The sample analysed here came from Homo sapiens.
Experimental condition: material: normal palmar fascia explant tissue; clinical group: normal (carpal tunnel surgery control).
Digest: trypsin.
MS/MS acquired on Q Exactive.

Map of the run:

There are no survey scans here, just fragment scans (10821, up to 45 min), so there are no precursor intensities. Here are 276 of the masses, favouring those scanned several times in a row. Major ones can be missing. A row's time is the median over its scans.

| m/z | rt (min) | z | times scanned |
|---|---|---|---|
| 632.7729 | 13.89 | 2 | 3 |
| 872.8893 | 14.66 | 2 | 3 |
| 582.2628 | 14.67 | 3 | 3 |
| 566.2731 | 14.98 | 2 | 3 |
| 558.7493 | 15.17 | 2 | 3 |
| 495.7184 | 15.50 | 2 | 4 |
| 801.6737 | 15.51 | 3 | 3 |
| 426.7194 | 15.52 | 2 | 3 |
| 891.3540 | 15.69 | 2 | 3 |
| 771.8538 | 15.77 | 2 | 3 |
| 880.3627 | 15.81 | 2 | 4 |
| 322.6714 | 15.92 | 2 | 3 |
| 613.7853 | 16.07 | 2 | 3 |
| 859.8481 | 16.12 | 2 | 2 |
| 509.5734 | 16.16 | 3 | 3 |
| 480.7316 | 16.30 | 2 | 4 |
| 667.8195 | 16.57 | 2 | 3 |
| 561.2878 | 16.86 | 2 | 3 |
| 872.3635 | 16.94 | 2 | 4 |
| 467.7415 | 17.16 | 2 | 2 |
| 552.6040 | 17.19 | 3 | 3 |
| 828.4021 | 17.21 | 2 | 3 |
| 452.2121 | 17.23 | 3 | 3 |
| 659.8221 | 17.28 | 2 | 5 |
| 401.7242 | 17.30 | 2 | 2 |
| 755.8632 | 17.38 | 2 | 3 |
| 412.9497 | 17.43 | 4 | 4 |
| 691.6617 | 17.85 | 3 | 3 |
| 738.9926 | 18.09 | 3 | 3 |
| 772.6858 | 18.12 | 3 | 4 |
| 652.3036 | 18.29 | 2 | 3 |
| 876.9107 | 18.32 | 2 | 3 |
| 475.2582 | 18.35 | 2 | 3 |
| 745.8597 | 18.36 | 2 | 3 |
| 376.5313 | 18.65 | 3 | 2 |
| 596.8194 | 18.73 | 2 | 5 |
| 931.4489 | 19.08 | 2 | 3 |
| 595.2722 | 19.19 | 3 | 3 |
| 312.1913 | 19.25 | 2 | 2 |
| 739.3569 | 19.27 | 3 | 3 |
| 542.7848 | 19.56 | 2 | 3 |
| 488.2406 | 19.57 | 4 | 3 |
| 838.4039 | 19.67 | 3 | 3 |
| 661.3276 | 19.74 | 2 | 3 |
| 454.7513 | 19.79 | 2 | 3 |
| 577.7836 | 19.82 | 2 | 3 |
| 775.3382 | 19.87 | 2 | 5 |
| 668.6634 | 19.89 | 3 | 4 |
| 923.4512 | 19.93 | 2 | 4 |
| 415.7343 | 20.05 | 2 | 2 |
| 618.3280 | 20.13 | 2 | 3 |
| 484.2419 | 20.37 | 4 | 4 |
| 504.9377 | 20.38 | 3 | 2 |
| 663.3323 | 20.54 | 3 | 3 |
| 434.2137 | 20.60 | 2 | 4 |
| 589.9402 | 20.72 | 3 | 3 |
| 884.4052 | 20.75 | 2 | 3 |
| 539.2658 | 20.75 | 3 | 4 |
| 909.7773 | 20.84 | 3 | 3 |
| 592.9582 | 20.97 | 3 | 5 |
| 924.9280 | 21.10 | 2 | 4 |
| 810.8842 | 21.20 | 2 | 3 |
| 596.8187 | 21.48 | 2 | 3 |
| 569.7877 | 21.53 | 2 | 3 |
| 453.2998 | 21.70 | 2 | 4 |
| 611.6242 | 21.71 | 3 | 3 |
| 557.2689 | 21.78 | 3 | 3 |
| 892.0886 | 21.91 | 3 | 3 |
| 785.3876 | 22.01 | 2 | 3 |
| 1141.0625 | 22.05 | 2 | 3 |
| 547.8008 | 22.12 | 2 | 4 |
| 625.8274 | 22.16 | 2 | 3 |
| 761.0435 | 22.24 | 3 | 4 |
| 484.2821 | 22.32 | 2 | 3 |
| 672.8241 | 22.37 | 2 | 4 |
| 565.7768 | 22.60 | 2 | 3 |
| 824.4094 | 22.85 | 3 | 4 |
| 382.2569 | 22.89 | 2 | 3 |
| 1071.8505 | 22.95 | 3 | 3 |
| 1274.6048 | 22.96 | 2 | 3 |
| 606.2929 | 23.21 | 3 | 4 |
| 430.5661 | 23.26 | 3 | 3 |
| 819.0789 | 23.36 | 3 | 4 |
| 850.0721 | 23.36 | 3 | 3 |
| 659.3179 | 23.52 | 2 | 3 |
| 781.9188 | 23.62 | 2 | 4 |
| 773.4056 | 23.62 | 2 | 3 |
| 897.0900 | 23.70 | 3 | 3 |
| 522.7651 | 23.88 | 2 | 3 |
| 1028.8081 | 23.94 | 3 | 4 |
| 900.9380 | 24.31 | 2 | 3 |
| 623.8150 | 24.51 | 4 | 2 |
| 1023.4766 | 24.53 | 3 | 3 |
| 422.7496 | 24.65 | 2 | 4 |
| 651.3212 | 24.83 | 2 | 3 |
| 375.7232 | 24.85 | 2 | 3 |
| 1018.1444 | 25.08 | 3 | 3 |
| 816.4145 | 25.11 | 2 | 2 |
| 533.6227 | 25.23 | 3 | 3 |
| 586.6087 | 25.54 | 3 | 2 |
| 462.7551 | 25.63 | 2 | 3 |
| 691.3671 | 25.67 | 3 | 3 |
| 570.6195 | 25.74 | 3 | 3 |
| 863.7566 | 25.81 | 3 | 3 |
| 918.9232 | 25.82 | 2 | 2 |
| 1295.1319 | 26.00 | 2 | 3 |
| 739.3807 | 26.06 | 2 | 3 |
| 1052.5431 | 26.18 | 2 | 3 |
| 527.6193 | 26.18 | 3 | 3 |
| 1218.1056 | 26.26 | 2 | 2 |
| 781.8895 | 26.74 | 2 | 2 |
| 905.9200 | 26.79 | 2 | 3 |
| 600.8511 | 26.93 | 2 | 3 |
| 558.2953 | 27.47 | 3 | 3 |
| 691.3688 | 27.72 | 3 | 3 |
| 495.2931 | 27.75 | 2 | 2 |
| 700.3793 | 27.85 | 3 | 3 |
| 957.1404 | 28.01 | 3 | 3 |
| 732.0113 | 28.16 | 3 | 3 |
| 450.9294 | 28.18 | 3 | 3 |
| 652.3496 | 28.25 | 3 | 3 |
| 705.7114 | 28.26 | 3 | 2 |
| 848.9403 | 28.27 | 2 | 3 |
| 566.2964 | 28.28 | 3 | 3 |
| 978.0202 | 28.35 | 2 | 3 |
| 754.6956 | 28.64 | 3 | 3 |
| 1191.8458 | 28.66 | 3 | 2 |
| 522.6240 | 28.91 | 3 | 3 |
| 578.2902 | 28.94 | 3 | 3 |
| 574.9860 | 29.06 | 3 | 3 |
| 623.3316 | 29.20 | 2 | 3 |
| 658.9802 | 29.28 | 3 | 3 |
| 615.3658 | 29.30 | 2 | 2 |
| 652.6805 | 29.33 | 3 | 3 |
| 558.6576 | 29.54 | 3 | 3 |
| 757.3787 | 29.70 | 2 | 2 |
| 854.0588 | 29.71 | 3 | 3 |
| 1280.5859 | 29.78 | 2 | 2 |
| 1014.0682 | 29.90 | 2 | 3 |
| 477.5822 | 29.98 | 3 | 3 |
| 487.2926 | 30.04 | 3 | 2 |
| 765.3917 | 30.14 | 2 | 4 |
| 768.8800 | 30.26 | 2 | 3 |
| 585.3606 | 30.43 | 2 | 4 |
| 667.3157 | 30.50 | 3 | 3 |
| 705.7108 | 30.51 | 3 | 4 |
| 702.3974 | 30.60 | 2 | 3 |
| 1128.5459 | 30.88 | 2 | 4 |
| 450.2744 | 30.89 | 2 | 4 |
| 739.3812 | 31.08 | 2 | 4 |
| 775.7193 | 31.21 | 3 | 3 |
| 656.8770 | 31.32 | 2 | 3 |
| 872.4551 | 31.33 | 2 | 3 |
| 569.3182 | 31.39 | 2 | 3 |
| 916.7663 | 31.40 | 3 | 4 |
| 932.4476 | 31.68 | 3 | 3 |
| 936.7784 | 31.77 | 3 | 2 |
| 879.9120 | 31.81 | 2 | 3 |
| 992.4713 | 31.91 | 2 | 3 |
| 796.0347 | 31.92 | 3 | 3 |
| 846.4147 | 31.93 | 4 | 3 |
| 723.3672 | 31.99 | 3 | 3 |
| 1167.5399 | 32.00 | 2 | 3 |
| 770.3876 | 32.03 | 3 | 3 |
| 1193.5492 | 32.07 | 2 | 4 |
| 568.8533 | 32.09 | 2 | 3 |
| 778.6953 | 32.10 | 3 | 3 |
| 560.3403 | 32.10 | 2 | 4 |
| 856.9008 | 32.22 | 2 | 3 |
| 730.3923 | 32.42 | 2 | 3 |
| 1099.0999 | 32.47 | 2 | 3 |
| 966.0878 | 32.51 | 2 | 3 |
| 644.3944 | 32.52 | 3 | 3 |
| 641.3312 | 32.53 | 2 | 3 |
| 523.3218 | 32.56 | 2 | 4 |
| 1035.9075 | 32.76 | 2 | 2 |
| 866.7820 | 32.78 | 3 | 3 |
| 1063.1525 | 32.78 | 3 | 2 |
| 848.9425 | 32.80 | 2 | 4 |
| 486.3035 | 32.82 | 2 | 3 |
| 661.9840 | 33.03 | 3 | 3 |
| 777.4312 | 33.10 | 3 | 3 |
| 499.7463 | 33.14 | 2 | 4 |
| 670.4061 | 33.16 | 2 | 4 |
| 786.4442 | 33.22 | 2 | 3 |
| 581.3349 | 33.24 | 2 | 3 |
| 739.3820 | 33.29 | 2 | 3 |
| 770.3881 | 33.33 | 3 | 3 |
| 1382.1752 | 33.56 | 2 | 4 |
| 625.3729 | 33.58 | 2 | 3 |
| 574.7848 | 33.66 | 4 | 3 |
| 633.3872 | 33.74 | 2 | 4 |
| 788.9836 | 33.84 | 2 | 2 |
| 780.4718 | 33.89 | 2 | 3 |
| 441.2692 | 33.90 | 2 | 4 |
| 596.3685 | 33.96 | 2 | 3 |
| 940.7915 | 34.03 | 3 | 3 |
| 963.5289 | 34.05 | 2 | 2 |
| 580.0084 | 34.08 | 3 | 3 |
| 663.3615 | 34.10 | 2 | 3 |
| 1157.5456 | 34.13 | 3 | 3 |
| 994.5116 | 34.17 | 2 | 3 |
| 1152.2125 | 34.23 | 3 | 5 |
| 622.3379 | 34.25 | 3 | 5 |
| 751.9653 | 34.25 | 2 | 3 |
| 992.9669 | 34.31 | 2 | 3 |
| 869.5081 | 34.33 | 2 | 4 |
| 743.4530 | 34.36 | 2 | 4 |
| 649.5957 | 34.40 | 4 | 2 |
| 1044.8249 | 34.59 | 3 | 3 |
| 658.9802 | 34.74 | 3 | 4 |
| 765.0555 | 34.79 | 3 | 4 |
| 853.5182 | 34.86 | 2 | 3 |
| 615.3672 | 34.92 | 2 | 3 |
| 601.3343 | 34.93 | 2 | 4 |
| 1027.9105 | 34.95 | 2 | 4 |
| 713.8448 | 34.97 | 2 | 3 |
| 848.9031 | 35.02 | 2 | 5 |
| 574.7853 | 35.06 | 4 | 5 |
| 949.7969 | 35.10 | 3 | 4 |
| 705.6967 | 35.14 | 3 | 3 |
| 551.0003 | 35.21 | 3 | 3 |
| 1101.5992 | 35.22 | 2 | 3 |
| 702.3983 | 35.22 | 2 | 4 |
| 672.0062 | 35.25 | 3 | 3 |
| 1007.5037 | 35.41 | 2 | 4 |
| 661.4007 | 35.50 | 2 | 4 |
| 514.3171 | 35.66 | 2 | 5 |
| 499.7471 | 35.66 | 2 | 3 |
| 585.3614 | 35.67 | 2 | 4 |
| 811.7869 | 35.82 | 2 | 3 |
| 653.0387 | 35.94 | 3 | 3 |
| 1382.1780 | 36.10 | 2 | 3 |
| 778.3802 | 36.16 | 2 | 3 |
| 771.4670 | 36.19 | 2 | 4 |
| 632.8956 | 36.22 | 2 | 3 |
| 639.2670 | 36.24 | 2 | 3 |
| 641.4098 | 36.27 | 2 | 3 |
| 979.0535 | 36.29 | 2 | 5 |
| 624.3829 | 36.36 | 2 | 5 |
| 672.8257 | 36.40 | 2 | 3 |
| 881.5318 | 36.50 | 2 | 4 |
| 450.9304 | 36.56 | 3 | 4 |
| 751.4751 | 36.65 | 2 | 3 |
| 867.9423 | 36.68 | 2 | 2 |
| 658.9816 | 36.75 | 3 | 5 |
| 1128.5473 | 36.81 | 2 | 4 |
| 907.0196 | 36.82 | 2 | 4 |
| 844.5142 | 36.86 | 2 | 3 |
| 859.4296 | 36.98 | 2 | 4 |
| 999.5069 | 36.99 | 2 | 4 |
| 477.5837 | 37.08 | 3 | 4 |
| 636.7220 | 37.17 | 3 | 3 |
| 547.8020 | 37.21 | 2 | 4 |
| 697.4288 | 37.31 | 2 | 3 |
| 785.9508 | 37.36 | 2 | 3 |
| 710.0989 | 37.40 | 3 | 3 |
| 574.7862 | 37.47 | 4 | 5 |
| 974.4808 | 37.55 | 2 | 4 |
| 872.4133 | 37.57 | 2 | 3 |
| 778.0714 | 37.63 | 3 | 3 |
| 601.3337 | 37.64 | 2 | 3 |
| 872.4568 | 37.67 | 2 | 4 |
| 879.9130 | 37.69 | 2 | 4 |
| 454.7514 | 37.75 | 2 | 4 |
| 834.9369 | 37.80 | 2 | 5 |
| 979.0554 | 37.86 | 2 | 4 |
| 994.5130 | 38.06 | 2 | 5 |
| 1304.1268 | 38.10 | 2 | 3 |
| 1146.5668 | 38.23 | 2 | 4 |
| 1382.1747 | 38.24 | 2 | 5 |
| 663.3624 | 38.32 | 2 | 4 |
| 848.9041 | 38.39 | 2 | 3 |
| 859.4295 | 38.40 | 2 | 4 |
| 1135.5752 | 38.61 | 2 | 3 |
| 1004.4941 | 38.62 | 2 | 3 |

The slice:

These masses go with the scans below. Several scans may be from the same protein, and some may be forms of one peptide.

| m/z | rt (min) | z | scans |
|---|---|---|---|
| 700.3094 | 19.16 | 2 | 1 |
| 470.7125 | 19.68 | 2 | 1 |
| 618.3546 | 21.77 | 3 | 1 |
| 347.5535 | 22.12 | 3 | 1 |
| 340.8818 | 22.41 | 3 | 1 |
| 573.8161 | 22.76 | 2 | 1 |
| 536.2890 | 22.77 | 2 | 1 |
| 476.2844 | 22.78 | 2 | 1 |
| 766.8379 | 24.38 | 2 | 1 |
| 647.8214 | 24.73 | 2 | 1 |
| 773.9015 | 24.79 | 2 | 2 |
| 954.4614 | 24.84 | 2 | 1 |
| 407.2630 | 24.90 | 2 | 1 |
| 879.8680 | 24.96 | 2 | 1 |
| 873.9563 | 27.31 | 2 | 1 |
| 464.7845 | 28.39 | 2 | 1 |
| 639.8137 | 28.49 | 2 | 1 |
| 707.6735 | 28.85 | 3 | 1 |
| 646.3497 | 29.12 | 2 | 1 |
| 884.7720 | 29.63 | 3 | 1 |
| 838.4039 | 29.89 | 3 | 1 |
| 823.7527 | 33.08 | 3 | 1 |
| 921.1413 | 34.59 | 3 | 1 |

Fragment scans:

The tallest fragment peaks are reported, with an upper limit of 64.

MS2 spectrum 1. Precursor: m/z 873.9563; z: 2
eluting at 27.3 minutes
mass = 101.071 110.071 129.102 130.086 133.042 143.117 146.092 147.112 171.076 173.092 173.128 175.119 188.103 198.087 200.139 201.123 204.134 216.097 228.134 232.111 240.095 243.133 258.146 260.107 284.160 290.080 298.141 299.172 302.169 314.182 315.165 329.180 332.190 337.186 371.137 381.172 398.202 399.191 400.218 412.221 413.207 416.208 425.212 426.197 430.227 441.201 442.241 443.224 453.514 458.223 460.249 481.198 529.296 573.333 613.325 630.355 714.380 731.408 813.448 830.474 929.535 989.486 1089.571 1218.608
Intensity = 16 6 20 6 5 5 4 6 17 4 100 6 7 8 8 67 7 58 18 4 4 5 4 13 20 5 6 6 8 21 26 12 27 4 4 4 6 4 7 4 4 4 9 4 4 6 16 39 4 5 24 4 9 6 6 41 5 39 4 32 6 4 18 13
Ions assigned:
ion	m/z
a2	173.128
b2	201.123
internal-TN	216.097
y6	630.355
y4-NH3	443.224
y7	731.408
y8	830.474
y3	332.190
y3-NH3	315.165
y4	460.249
y3-H2O	314.182
b3-H2O	284.160
y1-H2O	129.102
y10	1089.571
internal-NL	228.134
imm(Q)	101.071
y4-H2O	442.241
y11	1218.608
internal-C(+57.02)V	260.107
internal-TNL	329.180
b5	529.296
internal-NL-CO	200.139
internal-TN-H2O	198.087
b3	302.169
internal-TGLQ	400.218
y2	204.134
internal-TN-CO	188.103
y5	573.333
y9	929.535
y1-NH3	130.086
y1	147.112
y6-NH3	613.325
internal-GLQ	299.172
b4-H2O	398.202
internal-EC(+57.02)	290.080
y7-NH3	714.380
internal-TNLE	458.223
internal-LE	243.133
imm(C(cam))	133.042
y8-NH3	813.448
internal-VTG	258.146
b4	416.208
b4-NH3	399.191
internal-C(+57.02)V-CO	232.111
Candidate peptides:
1. TVTNLEC(+57.02)VVTGLQQGK: near certain, 99%

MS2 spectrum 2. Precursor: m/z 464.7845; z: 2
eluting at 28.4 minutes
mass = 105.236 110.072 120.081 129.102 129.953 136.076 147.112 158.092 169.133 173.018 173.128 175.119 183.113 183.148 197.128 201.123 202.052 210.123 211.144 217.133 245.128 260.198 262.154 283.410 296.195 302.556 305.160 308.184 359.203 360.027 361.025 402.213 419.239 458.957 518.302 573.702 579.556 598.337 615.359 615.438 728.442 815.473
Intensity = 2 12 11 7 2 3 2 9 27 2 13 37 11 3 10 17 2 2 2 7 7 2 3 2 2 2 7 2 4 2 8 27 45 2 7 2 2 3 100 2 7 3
Ions assigned:
ion	m/z
y5	615.359
y3	419.239
y1	175.119
internal-PV-CO	169.133
y3-NH3	402.213
b2	201.123
a2	173.128
b2-H2O	183.113
imm(F)	120.081
internal-PV	197.128
y1-NH3	158.092
internal-PF	245.128
internal-PF-CO	217.133
y2-NH3	305.160
y6	728.442
y4	518.302
y7	815.473
y5-NH3	598.337
internal-IP-CO	183.148
y5^2+	308.184
internal-IP	211.144
b3-H2O	296.195
Candidate peptides:
1. LSIPVPFR: near certain, 99%

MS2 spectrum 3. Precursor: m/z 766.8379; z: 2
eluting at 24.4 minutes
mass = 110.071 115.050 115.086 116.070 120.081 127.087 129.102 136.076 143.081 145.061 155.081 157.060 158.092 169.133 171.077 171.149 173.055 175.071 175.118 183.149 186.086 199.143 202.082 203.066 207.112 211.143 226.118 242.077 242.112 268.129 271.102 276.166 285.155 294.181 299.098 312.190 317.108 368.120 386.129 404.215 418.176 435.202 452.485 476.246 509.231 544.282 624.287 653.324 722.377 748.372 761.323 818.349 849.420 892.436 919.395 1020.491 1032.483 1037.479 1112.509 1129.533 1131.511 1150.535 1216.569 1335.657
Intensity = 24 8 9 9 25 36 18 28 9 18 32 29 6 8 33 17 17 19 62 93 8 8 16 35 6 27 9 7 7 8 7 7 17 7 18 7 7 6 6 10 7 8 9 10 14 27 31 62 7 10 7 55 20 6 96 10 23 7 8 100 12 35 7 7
Ions assigned:
ion	m/z
y9	1129.533
y7	919.395
y1	175.118
y6	818.349
b2	203.066
imm(Y)	136.076
y8	1032.483
a2	175.071
b4-H2O	299.098
internal-GGS	202.082
y3	435.202
y9-NH3	1112.509
b3-H2O	242.077
internal-GSP	242.112
internal-PIT-H2O	294.181
y3-NH3	418.176
internal-PIT	312.190
y5	761.323
y10	1216.569
b4	317.108
b5-H2O	386.129
y1-NH3	158.092
Candidate peptides:
1. SDGGSPITGYYMER: near certain, 99%

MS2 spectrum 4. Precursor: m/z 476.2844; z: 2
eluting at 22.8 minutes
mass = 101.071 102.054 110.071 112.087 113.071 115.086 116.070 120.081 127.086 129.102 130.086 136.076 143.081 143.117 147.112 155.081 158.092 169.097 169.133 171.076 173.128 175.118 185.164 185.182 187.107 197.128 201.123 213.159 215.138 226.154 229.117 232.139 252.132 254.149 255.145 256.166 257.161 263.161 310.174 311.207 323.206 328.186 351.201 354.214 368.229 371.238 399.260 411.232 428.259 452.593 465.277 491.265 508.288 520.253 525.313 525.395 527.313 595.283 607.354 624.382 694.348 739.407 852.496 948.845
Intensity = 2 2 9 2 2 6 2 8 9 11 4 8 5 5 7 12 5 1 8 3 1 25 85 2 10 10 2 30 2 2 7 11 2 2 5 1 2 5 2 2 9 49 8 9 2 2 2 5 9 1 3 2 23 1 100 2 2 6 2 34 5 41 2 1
Ions assigned:
ion	m/z
y5	525.313
a2	185.164
b3	328.186
y7	739.407
y6	624.382
b2	213.159
y1	175.118
y5-NH3	508.288
internal-PG	155.081
internal-VP	197.128
y3-NH3	354.214
internal-PG-CO	127.086
y4	428.259
internal-VPGP	351.201
internal-VP-CO	169.133
internal-ID	229.117
y4-NH3	411.232
y5^2+	263.161
y1-NH3	158.092
imm(R-NH3)	112.087
y8	852.496
internal-ID-CO	201.123
internal-PGP	252.132
y2-NH3	257.161
y3	371.238
internal-VPG	254.149
b3-H2O	310.174
y6-NH3	607.354
Candidate peptides:
1. VIDVPGPVR: near certain, 99%

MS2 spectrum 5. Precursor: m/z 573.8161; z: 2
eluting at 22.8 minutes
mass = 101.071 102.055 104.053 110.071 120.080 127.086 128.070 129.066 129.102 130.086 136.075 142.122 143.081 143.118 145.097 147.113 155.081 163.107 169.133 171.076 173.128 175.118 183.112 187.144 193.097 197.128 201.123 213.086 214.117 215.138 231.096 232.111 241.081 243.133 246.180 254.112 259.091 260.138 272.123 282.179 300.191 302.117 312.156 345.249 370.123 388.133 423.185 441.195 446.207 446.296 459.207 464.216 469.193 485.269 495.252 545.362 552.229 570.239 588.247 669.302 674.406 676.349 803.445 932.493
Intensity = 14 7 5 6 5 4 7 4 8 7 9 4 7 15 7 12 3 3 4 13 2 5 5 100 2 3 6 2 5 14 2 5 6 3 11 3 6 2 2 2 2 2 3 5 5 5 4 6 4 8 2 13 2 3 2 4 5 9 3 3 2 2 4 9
Ions assigned:
ion	m/z
a2	187.144
b2	215.138
y1	147.113
y2	246.180
y8	932.493
y4	446.296
y1-H2O	129.102
y1-NH3	130.086
imm(E)	102.055
internal-EE-H2O	241.081
internal-EE	259.091
internal-VT	201.123
internal-EEE	388.133
internal-VT-H2O	183.112
internal-EEE-H2O	370.123
y3	345.249
y5	545.362
y7	803.445
b2-H2O	197.128
internal-LE	243.133
y6	674.406
internal-VT-CO	173.128
internal-EEVT	459.207
internal-VTV-H2O	282.179
internal-EE-CO	231.096
internal-VTV	300.191
Candidate peptides:
1. TLEEEVTVVK: near certain, 99%

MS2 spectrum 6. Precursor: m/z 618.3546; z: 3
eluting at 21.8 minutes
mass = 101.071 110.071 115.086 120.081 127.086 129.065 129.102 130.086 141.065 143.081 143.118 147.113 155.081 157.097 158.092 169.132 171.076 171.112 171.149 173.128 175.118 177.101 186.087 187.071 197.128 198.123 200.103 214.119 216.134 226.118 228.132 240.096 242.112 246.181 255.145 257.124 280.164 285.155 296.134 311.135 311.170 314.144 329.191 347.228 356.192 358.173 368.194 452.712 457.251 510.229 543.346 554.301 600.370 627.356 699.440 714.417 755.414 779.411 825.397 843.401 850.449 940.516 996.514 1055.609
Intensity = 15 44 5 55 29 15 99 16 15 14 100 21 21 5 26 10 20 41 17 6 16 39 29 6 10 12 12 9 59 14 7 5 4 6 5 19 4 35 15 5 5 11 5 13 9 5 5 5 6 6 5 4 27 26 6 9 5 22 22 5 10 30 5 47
Ions assigned:
ion	m/z
a2	143.118
y1-H2O	129.102
y11	1055.609
b2	171.112
b3	285.155
y6	600.370
y1	147.113
internal-NAA	257.124
y1-NH3	130.086
y3	347.228
internal-AAG	200.103
internal-NAAG	314.144
b4	356.192
internal-AGV	228.132
y2	246.181
y7	699.440
y5	543.346
Candidate peptides:
1. AVNAAGVSKPSATVGPVTVK: near certain, 99%

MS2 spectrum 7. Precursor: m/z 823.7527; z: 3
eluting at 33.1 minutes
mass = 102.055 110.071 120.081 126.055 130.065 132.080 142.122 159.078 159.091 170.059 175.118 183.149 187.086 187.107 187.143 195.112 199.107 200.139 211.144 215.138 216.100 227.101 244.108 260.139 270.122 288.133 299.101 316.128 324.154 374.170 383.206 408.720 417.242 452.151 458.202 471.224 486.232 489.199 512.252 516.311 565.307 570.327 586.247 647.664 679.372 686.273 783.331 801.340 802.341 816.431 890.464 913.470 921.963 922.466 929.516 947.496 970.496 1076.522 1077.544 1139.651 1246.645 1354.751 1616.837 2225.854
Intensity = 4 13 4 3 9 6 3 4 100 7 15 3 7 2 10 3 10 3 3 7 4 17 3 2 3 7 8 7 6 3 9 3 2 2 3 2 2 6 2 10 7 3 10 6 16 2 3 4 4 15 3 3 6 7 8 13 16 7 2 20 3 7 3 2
Ions assigned:
ion	m/z
imm(W)	159.091
y9	1139.651
internal-EP	227.101
y17^2+	970.496
y5	679.372
y1	175.118
y6	816.431
imm(H)	110.071
internal-TP	199.107
y4	516.311
internal-PPEFD	586.247
a2	187.143
b3-H2O	383.206
y7	929.516
internal-WE	316.128
y16^2+ M+1	922.466
y12	1354.751
internal-TW	288.133
b2	215.138
internal-EPP	324.154
internal-PEFD	489.199
y16^2+	921.963
imm(E)	102.055
imm(F)	120.081
internal-PI-CO	183.149
y9^2+	570.327
y6^2+	408.720
internal-PEF	374.170
internal-PP	195.112
internal-PI	211.144
internal-TW-H2O	270.122
y14	1616.837
y3	417.242
b4-H2O	512.252
internal-TW-CO	260.139
internal-PPEF	471.224
Candidate peptides:
1. LTWEPPEFDGGTPILHYVLER: near certain, 99%
Looks chimeric with: DVWGIEGPIDAAFTR, charge 2, m/z 823.91; its peaks: b4 458.202, y5 565.307, y8 890.464, y9 947.496, y12 1246.645

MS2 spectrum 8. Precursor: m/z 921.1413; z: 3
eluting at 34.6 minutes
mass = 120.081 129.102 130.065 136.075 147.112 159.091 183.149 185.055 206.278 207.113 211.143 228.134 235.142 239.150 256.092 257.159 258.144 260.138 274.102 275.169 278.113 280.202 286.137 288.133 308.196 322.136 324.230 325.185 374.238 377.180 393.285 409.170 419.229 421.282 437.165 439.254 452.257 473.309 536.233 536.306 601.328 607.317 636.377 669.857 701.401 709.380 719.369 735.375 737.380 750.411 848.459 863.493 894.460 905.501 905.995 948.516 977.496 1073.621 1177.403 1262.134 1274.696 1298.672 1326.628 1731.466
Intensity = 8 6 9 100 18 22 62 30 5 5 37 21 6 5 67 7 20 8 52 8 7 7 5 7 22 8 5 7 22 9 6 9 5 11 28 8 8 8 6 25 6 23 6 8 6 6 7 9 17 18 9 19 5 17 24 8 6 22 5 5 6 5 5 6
Ions assigned:
ion	m/z
imm(Y)	136.075
b3-H2O	256.092
internal-PI-CO	183.149
b3	274.102
internal-PI	211.143
b2-H2O	185.055
b4	437.165
internal-PPIID	536.306
y17^2+ M+1	905.995
internal-PPI	308.196
y9	1073.621
imm(W)	159.091
y3	374.238
internal-IN	228.134
y2-NH3	258.144
y7	863.493
y1	147.112
y6	750.411
y17^2+	905.501
internal-PPII	421.282
internal-NYV	377.180
y16-NH3^2+	848.459
y2	275.169
y4	473.309
internal-PIID	439.254
internal-TW-CO	260.138
internal-TW	288.133
internal-NY	278.113
y2-H2O	257.159
b5	536.233
internal-PIINY	601.328
y12	1274.696
y1-H2O	129.102
internal-IDG	286.137
Candidate peptides:
1. DSAYVTWEPPIIDGGSPIINYVVQK: near certain, 99%
Looks chimeric with: ASYSGVSLFSNPVQYWEIQPSTFR, charge 3, m/z 921.79; its peaks: b3 322.136, b4 409.170, y5 607.317, y6 735.375, y8 977.496

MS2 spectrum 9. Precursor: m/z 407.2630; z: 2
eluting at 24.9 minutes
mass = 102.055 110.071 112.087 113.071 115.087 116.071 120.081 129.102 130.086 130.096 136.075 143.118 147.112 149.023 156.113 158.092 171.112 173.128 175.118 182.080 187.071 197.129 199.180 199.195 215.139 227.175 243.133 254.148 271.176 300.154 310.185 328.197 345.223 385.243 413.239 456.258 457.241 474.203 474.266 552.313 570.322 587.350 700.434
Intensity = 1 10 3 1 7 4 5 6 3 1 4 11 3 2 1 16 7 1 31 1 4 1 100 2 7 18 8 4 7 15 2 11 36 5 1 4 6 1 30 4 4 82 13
Ions assigned:
ion	m/z
a2	199.180
y5	587.350
y3	345.223
y1	175.118
y4	474.266
b2	227.175
y1-NH3	158.092
internal-IEG	300.154
y6	700.434
internal-GI-CO	143.118
y3-NH3	328.197
internal-IE	243.133
internal-GI	171.112
internal-IE-CO	215.139
y2-NH3	271.176
y4-NH3	457.241
y5-NH3	570.322
internal-EG	187.071
y4-H2O	456.258
imm(R-NH3)	112.087
imm(E)	102.055
internal-IIEG	413.239
Candidate peptides:
1. LIIEGIR: near certain, 98%

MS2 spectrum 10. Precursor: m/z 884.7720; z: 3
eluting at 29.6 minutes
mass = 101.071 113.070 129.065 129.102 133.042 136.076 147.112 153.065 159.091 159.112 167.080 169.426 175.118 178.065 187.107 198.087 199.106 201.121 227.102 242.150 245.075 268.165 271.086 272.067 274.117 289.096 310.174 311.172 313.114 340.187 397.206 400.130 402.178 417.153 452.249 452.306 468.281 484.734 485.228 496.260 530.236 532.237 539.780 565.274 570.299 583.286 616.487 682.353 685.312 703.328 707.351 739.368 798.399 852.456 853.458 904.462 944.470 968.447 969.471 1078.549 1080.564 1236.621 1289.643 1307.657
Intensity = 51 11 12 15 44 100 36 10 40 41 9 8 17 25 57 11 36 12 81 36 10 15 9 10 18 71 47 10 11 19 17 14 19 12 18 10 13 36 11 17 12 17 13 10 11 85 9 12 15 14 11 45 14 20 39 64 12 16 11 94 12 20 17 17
Ions assigned:
ion	m/z
imm(Y)	136.076
y9	1078.549
y4	583.286
internal-PE	227.102
internal-QC(+57.02)	289.096
b2	187.107
imm(Q)	101.071
y2	310.174
y6	739.368
imm(C(cam))	133.042
a2	159.112
imm(W)	159.091
internal-TP	199.106
y1	147.112
internal-LQ	242.150
y7	852.456
y11	1236.621
internal-PEI	340.187
internal-LQC(+57.02)	402.178
internal-SW	274.117
y12-H2O	1289.643
internal-PEIG	397.206
y12	1307.657
b3-H2O	268.165
y1-H2O	129.102
b8-H2O	685.312
b8	703.328
b9-H2O	798.399
y9^2+	539.780
y5	682.353
b10	944.470
internal-QC(+57.02)Q	417.153
internal-AG	129.065
internal-LQC(+57.02)Q	530.236
internal-SL	201.121
y4-H2O	565.274
Candidate peptides:
1. VSVGDSASLQC(+57.02)QLAGTPEIGVSWYK: near certain, 99%

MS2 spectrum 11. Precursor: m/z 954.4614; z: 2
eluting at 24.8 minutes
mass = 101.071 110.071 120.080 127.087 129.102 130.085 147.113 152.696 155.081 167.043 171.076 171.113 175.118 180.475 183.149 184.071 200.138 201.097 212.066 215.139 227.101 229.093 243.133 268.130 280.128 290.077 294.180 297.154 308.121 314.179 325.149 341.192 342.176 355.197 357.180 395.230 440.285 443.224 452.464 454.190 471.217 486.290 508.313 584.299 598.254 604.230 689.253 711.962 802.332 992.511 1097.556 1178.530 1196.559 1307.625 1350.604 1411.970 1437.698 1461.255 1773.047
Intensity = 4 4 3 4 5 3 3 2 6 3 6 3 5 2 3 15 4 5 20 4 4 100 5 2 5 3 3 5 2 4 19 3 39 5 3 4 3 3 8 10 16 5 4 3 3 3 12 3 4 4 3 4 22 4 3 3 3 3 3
Ions assigned:
ion	m/z
b2	229.093
b3	342.176
y10	1196.559
b2-NH3	212.066
b3-NH3	325.149
b4	471.217
internal-PTSNC(+57.02)E	689.253
b4-NH3	454.190
a2	201.097
y1-H2O	129.102
internal-IE	243.133
y4	508.313
y3	395.230
a3	314.179
imm(Q)	101.071
internal-IT	215.139
y2	294.180
imm(F)	120.080
a4	443.224
y1	147.113
b5	584.299
y1-NH3	130.085
y12	1437.698
Candidate peptides:
1. NNIEIQPTSNC(+57.02)EITFK: near certain, 99%

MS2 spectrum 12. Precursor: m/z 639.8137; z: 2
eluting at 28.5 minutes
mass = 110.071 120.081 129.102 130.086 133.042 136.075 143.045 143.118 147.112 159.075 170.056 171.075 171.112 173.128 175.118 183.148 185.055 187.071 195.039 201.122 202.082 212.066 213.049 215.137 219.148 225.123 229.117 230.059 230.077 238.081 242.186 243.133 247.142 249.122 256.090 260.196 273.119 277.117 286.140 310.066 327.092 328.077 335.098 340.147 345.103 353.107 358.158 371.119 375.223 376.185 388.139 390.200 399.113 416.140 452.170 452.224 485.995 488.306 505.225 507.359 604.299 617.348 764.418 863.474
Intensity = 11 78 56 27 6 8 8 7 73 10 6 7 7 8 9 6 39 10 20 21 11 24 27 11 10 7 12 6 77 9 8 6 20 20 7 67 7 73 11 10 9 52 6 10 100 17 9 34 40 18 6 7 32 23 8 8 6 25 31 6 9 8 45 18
Ions assigned:
ion	m/z
b3	345.103
imm(F)	120.081
b2	230.077
internal-FE	277.117
y1	147.112
y2	260.196
y1-H2O	129.102
b3-NH3	328.077
y6	764.418
y3	375.223
b4-NH3	399.113
internal-FEID	505.225
y1-NH3	130.086
b2-NH3	213.049
y4	488.306
b2-H2O	212.066
b4	416.140
internal-ID-CO	201.122
internal-FE-CO	249.122
internal-VF	247.142
internal-VFE	376.185
internal-ID	229.117
a2	202.082
internal-DAV	286.140
internal-EI-CO	215.137
internal-DA	187.071
internal-VF-CO	219.148
internal-EID-H2O	340.147
internal-DA-CO	159.075
internal-EID	358.158
b3-H2O	327.092
y5	617.348
y2-H2O	242.186
internal-AV-CO	143.118
internal-FEI	390.200
internal-AV	171.112
internal-EI-H2O	225.123
internal-EI	243.133
Candidate peptides:
1. DNDAVFEIDIK: near certain, 99%

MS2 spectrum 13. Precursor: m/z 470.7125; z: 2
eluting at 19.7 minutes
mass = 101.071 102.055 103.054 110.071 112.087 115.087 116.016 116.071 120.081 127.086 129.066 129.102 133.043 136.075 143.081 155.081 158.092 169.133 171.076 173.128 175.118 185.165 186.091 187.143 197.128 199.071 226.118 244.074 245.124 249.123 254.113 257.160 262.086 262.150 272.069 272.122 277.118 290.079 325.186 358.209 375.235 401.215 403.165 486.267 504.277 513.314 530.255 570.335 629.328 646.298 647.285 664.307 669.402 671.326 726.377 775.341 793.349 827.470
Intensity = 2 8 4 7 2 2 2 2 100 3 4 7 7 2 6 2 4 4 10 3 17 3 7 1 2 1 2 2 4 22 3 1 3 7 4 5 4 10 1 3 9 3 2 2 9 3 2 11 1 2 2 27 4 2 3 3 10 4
Ions assigned:
ion	m/z
imm(F)	120.081
y5	664.307
a2	249.123
y1	175.118
y6	793.349
internal-EC(+57.02)	290.079
y3	375.235
y4	504.277
imm(E)	102.055
y2	262.150
imm(C(cam))	133.043
y1-NH3	158.092
b2	277.118
y2-NH3	245.124
internal-EC(+57.02)-H2O	272.069
internal-EC(+57.02)-CO	262.086
y6-H2O	775.341
y3-NH3	358.209
y4-H2O	486.267
internal-C(+57.02)EL	403.165
y5-H2O	646.298
y5-NH3	647.285
imm(R-NH3)	112.087
Candidate peptides:
1. FEC(+57.02)ELSR: near certain, 99%

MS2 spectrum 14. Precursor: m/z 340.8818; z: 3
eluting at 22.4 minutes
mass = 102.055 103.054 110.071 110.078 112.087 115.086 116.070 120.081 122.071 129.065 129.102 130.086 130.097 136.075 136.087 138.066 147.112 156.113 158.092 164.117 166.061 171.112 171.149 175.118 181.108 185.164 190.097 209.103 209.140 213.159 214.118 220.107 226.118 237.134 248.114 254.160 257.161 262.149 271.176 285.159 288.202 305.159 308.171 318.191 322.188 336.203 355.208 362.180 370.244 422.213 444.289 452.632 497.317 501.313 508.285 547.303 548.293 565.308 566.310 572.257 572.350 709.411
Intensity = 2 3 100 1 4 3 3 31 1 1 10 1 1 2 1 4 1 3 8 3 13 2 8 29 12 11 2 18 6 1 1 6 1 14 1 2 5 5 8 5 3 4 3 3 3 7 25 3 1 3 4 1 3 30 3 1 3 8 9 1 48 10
Ions assigned:
ion	m/z
imm(H)	110.071
y6	572.350
y5	501.313
y1	175.118
y7^2+	355.208
internal-HA	209.103
internal-VH	237.134
internal-HA-CO	181.108
a2	185.164
y7	709.411
y1-NH3	158.092
y2-NH3	271.176
internal-VVH	336.203
internal-VH-CO	209.140
imm(R-NH3)	112.087
y4	444.289
internal-VHA	308.171
y2	288.202
internal-GGV	214.118
b2	213.159
internal-AG	129.065
y3-NH3	370.244
Candidate peptides:
1. IVVHAGGVIR: near certain, 99%

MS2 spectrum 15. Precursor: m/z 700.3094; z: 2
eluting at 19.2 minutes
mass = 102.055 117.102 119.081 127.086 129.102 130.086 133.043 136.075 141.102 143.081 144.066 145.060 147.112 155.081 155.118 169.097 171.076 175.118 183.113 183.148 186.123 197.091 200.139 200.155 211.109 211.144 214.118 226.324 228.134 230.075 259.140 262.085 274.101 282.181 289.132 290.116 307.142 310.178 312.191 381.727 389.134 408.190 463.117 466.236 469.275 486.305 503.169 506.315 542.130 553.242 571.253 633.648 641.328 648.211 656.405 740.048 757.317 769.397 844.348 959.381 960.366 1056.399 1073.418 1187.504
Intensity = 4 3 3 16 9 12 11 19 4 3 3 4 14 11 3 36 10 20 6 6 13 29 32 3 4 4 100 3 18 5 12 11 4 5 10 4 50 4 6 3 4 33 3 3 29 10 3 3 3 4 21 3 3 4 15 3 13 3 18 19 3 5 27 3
Ions assigned:
ion	m/z
b2	214.118
y2	307.142
y3	408.190
internal-NI-CO	200.139
b2-NH3	197.091
y9	1073.418
y4	571.253
imm(Y)	136.075
y8	959.381
internal-NI	228.134
y7	844.348
y1	147.112
y6	757.317
a2	186.123
y1-NH3	130.086
imm(C(cam))	133.043
internal-TC(+57.02)	262.085
y2-H2O	289.132
y1-H2O	129.102
y9-NH3	1056.399
internal-ND	230.075
b3-NH3	310.178
y4-H2O	553.242
y2-NH3	290.116
internal-SGE	274.101
imm(E)	102.055
internal-SG	145.060
Candidate peptides:
1. VNINDSGEYTC(+57.02)K: near certain, 99%

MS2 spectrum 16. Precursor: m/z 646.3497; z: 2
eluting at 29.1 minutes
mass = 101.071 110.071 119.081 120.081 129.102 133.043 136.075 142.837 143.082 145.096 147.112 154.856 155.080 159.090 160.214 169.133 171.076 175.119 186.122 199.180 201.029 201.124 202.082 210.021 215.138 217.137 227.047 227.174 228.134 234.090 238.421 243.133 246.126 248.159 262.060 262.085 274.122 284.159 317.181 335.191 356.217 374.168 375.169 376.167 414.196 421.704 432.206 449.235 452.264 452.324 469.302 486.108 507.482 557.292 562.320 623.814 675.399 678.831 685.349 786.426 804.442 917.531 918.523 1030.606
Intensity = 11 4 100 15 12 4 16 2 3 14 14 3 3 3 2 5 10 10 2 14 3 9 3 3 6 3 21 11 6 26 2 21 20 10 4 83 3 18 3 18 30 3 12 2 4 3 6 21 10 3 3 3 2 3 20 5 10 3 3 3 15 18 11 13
Ions assigned:
ion	m/z
b2	262.085
internal-ILE	356.217
a2	234.090
y4	449.235
y5	562.320
y3	335.191
y8	917.531
y7	804.442
y1	147.112
y9	1030.606
y1-H2O	129.102
b3	375.169
y2	248.159
y6	675.399
y4-NH3	432.206
imm(C(cam))	133.043
y7-H2O	786.426
y3-H2O	317.181
internal-ILEI	469.302
Candidate peptides:
1. TC(+57.02)ILEILNSTK: near certain, 99%

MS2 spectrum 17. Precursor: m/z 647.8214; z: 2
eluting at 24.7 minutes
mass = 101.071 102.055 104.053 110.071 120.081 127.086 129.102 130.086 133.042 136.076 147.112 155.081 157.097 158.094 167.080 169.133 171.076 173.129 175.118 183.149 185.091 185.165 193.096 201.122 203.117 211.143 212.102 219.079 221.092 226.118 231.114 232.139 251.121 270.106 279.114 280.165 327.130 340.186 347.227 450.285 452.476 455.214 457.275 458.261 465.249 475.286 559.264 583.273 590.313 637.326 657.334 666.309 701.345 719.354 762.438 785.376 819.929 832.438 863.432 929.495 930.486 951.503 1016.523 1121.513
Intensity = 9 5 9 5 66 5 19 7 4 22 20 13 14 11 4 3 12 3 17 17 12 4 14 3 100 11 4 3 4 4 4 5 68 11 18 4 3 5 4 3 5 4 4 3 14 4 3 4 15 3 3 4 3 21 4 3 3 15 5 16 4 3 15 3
Ions assigned:
ion	m/z
a2	251.121
imm(F)	120.081
y6	719.354
y1	147.112
y1-H2O	129.102
b2	279.114
internal-PL-CO	183.149
y8	929.495
y7	832.438
y9	1016.523
y5	590.313
y8^2+	465.249
internal-SP-CO	157.097
internal-SP	185.091
internal-PL	211.143
imm(Q)	101.071
imm(M)	104.053
y1-NH3	130.086
internal-PLE	340.186
imm(E)	102.055
internal-SP-H2O	167.080
y4	475.286
internal-PLED	455.214
internal-PLEDQ	583.273
y3	347.227
y4-H2O	457.275
y6-H2O	701.345
internal-TV	201.122
internal-MS	219.079
internal-TV-CO	173.129
y4-NH3	458.261
Candidate peptides:
1. FMSPLEDQTVK: near certain, 99%

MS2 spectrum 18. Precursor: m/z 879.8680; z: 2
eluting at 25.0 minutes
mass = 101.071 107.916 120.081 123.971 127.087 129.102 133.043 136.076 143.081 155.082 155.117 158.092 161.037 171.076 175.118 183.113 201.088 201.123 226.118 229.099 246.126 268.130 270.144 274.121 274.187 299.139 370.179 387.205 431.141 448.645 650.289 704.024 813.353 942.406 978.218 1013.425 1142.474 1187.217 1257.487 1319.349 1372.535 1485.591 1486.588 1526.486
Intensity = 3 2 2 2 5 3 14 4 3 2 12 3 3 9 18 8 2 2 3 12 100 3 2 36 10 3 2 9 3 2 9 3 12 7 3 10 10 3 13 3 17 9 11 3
Ions assigned:
ion	m/z
a2	246.126
b2	274.121
y1	175.118
y11	1372.535
a1	133.043
y10	1257.487
y6	813.353
y12 M+1	1486.588
y2	274.187
y8	1013.425
y9	1142.474
y12	1485.591
b3	387.205
y5	650.289
y7	942.406
imm(Y)	136.076
internal-DDEA	431.141
y1-NH3	158.092
internal-EA	201.088
Candidate peptides:
1. C(+57.02)LLDDEAEYSC(+57.02)EVR: near certain, 99%

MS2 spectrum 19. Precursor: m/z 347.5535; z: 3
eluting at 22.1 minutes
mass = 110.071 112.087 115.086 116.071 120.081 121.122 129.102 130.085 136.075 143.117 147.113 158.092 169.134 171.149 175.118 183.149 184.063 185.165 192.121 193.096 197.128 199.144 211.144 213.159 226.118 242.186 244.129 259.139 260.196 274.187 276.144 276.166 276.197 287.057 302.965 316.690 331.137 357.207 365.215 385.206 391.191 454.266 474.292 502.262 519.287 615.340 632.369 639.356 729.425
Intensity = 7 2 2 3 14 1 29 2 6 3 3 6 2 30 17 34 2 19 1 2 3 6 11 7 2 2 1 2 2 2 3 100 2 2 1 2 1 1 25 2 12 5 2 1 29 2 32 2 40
Ions assigned:
ion	m/z
y2	276.166
y6	729.425
internal-PL-CO	183.149
y5	632.369
internal-VV-CO	171.149
y4	519.287
y6^2+	365.215
a2	185.165
y1	175.118
y3	391.191
internal-PL	211.144
b2	213.159
internal-VV	199.144
y1-NH3	158.092
internal-PLKD	454.266
internal-VP	197.128
internal-VP-CO	169.134
y5^2+	316.690
imm(R-NH3)	112.087
y2-NH3	259.139
y5-NH3	615.340
internal-LK	242.186
y4-NH3	502.262
internal-KD	244.129
Candidate peptides:
1. IVVPLKDTR: near certain, 99%

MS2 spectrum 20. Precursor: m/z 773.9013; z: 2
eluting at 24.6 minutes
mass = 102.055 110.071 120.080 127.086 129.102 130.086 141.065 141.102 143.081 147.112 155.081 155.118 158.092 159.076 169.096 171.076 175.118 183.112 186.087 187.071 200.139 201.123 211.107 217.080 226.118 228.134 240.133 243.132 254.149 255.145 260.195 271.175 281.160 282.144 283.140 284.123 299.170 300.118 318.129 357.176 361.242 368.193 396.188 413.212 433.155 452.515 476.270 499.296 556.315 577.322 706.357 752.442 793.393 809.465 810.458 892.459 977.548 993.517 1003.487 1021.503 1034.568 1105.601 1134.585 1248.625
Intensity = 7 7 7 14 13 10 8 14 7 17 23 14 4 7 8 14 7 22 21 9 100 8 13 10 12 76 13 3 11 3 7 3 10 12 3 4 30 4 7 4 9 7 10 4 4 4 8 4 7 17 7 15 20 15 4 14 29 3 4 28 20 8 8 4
Ions assigned:
ion	m/z
a2	200.139
b2	228.134
b3	299.170
y9	1021.503
internal-AN	186.087
y7	793.393
y1	147.112
y5	577.322
y8	892.459
b2-NH3	211.107
y1-H2O	129.102
b3-NH3	282.144
b4-NH3	396.188
b3-H2O	281.160
y1-NH3	130.086
internal-SE	217.080
y3	361.242
y4	476.270
y10	1134.585
internal-SET	318.129
imm(E)	102.055
y2	260.195
y6	706.357
b4	413.212
internal-NIE	357.176
internal-SETD	433.155
y9-H2O	1003.487
y11	1248.625
internal-SET-H2O	300.118
internal-AN-CO	158.092
a3	271.175
internal-IE	243.132
Candidate peptides:
1. NLANIEVSETDTIK: near certain, 99%

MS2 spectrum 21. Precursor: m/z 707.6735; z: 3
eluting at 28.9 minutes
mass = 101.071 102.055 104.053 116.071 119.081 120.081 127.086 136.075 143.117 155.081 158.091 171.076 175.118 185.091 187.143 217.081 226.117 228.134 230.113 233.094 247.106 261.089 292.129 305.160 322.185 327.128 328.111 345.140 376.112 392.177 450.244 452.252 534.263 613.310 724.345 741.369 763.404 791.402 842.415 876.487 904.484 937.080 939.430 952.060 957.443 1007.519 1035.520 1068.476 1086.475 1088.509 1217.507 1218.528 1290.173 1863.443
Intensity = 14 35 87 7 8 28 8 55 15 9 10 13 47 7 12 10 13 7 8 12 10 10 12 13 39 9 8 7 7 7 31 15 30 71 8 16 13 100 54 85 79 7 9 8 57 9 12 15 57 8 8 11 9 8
Ions assigned:
ion	m/z
b7	791.402
imm(M)	104.053
a8	876.487
b8	904.484
y4	613.310
y8	1086.475
y7	957.443
imm(Y)	136.075
y6	842.415
y1	175.118
y2	322.185
imm(E)	102.055
y3	450.244
b4	534.263
imm(F)	120.081
y5	741.369
y8-H2O	1068.476
imm(Q)	101.071
a7	763.404
y2-NH3	305.160
internal-QY	292.129
b9	1035.520
internal-ME-CO	233.094
internal-ME	261.089
y1-NH3	158.091
internal-DT	217.081
internal-DTQ-H2O	327.128
y7-H2O	939.430
internal-TQ	230.113
y5-NH3	724.345
y9	1217.507
internal-DTQ	345.140
Candidate peptides:
1. TRFEVTGLMEDTQYQFR: near certain, 99%

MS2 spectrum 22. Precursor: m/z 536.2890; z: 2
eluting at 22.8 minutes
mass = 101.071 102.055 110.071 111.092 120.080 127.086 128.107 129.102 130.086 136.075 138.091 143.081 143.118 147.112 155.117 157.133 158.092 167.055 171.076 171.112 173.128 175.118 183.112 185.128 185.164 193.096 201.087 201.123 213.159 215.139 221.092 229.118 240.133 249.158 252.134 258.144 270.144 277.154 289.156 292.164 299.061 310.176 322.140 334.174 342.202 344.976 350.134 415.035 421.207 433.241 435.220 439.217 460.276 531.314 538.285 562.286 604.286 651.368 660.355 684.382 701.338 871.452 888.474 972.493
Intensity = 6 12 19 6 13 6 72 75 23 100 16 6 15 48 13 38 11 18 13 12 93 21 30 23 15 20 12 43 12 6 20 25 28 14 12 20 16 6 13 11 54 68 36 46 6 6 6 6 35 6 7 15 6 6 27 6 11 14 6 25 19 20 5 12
Ions assigned:
ion	m/z
imm(Y)	136.075
a2	173.128
y1-H2O	129.102
y2	310.176
y1	147.112
internal-GYI	334.174
b2	201.123
internal-TGY	322.140
b4	421.207
b2-H2O	183.112
b3-H2O	240.133
y4	538.285
internal-VE	229.118
y1-NH3	130.086
internal-GY	221.092
b3	258.144
internal-GY-CO	193.096
y7	871.452
y3	439.217
internal-IV-CO	185.164
internal-YI-CO	249.158
y5	651.368
imm(E)	102.055
internal-IV	213.159
y8	972.493
y2-H2O	292.164
internal-TGYI	435.220
internal-GYIV	433.241
internal-YI	277.154
internal-IVE	342.202
Candidate peptides:
1. VTGYIVEYK: near certain, 99%

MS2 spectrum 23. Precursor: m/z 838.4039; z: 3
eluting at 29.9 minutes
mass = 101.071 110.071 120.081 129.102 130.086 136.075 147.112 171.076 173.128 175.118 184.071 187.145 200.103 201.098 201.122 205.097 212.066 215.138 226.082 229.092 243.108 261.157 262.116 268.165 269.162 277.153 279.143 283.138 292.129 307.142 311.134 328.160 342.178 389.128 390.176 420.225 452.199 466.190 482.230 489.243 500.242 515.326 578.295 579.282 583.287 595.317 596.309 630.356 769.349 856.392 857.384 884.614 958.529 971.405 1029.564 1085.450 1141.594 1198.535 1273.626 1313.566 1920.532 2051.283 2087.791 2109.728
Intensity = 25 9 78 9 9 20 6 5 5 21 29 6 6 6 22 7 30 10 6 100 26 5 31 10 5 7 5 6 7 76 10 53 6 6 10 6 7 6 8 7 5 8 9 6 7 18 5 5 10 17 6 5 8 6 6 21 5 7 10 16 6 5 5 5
Ions assigned:
ion	m/z
b2	229.092
imm(F)	120.081
y2	307.142
b3	328.160
internal-FN	262.116
b2-NH3	212.066
internal-NQ	243.108
imm(Q)	101.071
y9	1085.450
imm(Y)	136.075
b6-H2O	595.317
y11	1313.566
internal-FNQ	390.176
b3-NH3	311.134
y6	769.349
internal-TL	215.138
y1-H2O	129.102
y1-NH3	130.086
b5-H2O	482.230
y10	1198.535
internal-VFNQ	489.243
y4	583.287
internal-YI	277.153
y8	971.405
internal-NQV	342.178
y1	147.112
internal-TL-CO	187.145
y3	420.225
internal-DSGE	389.128
a2	201.098
b5	500.242
Candidate peptides:
1. NNVATLVFNQVDINDSGEYIC(+57.02)K: near certain, 99%

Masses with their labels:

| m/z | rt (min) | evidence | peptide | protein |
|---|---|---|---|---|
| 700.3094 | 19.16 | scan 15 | VNINDSGEYTC(+57.02)K | TTN |
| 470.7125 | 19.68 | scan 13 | FEC(+57.02)ELSR | TTN |
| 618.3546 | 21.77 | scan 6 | AVNAAGVSKPSATVGPVTVK | TTN |
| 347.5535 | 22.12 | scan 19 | IVVPLKDTR | TTN |
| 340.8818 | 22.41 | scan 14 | IVVHAGGVIR | TTN |
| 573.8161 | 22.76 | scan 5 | TLEEEVTVVK | TTN |
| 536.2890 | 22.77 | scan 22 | VTGYIVEYK | TTN |
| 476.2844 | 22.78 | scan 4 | VIDVPGPVR | TTN |
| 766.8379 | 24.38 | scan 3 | SDGGSPITGYYMER | TTN |
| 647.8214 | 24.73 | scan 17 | FMSPLEDQTVK | TTN |
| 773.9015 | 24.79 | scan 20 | NLANIEVSETDTIK | TTN |
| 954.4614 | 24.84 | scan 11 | NNIEIQPTSNC(+57.02)EITFK | TTN |
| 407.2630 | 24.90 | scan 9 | LIIEGIR | TTN (or a close relative) |
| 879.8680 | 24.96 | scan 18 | C(+57.02)LLDDEAEYSC(+57.02)EVR | TTN |
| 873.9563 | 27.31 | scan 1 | TVTNLEC(+57.02)VVTGLQQGK | TTN |
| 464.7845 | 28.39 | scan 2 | LSIPVPFR | TTN |
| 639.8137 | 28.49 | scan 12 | DNDAVFEIDIK | TTN |
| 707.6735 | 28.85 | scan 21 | TRFEVTGLMEDTQYQFR | TTN |
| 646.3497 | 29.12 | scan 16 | TC(+57.02)ILEILNSTK | TTN |
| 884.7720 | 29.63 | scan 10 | VSVGDSASLQC(+57.02)QLAGTPEIGVSWYK | TTN |
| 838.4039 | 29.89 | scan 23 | NNVATLVFNQVDINDSGEYIC(+57.02)K | TTN |
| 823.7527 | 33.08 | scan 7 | LTWEPPEFDGGTPILHYVLER | TTN |
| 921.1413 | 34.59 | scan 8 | DSAYVTWEPPIIDGGSPIINYVVQK | TTN |

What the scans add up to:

- Scans 1, 2, 3, 4, 5, 6, 7, 8, 9, 10, 11, 12, 13, 14, 15, 16, 17, 18, 19, 20, 21, 22 and 23: 23 peptides of Titin (TTN, Q8WZ42). These scans cover residues 6967-6977, 7068-7079, 8899-8923, 8940-8961, 9213-9228, 9597-9607, 12144-12153, 12503-12513, 12849-12855, 13320-13326, 13362-13375, 13395-13408, 13569-13577, 14013-14021, 15331-15338, 15425-15445, 17020-17039, 17379-17387, 17461-17470, 18388-18403, 18656-18669, 20574-20590 and 20728-20752 of its 34350 residues. 1 of the peptides could also come from a close relative.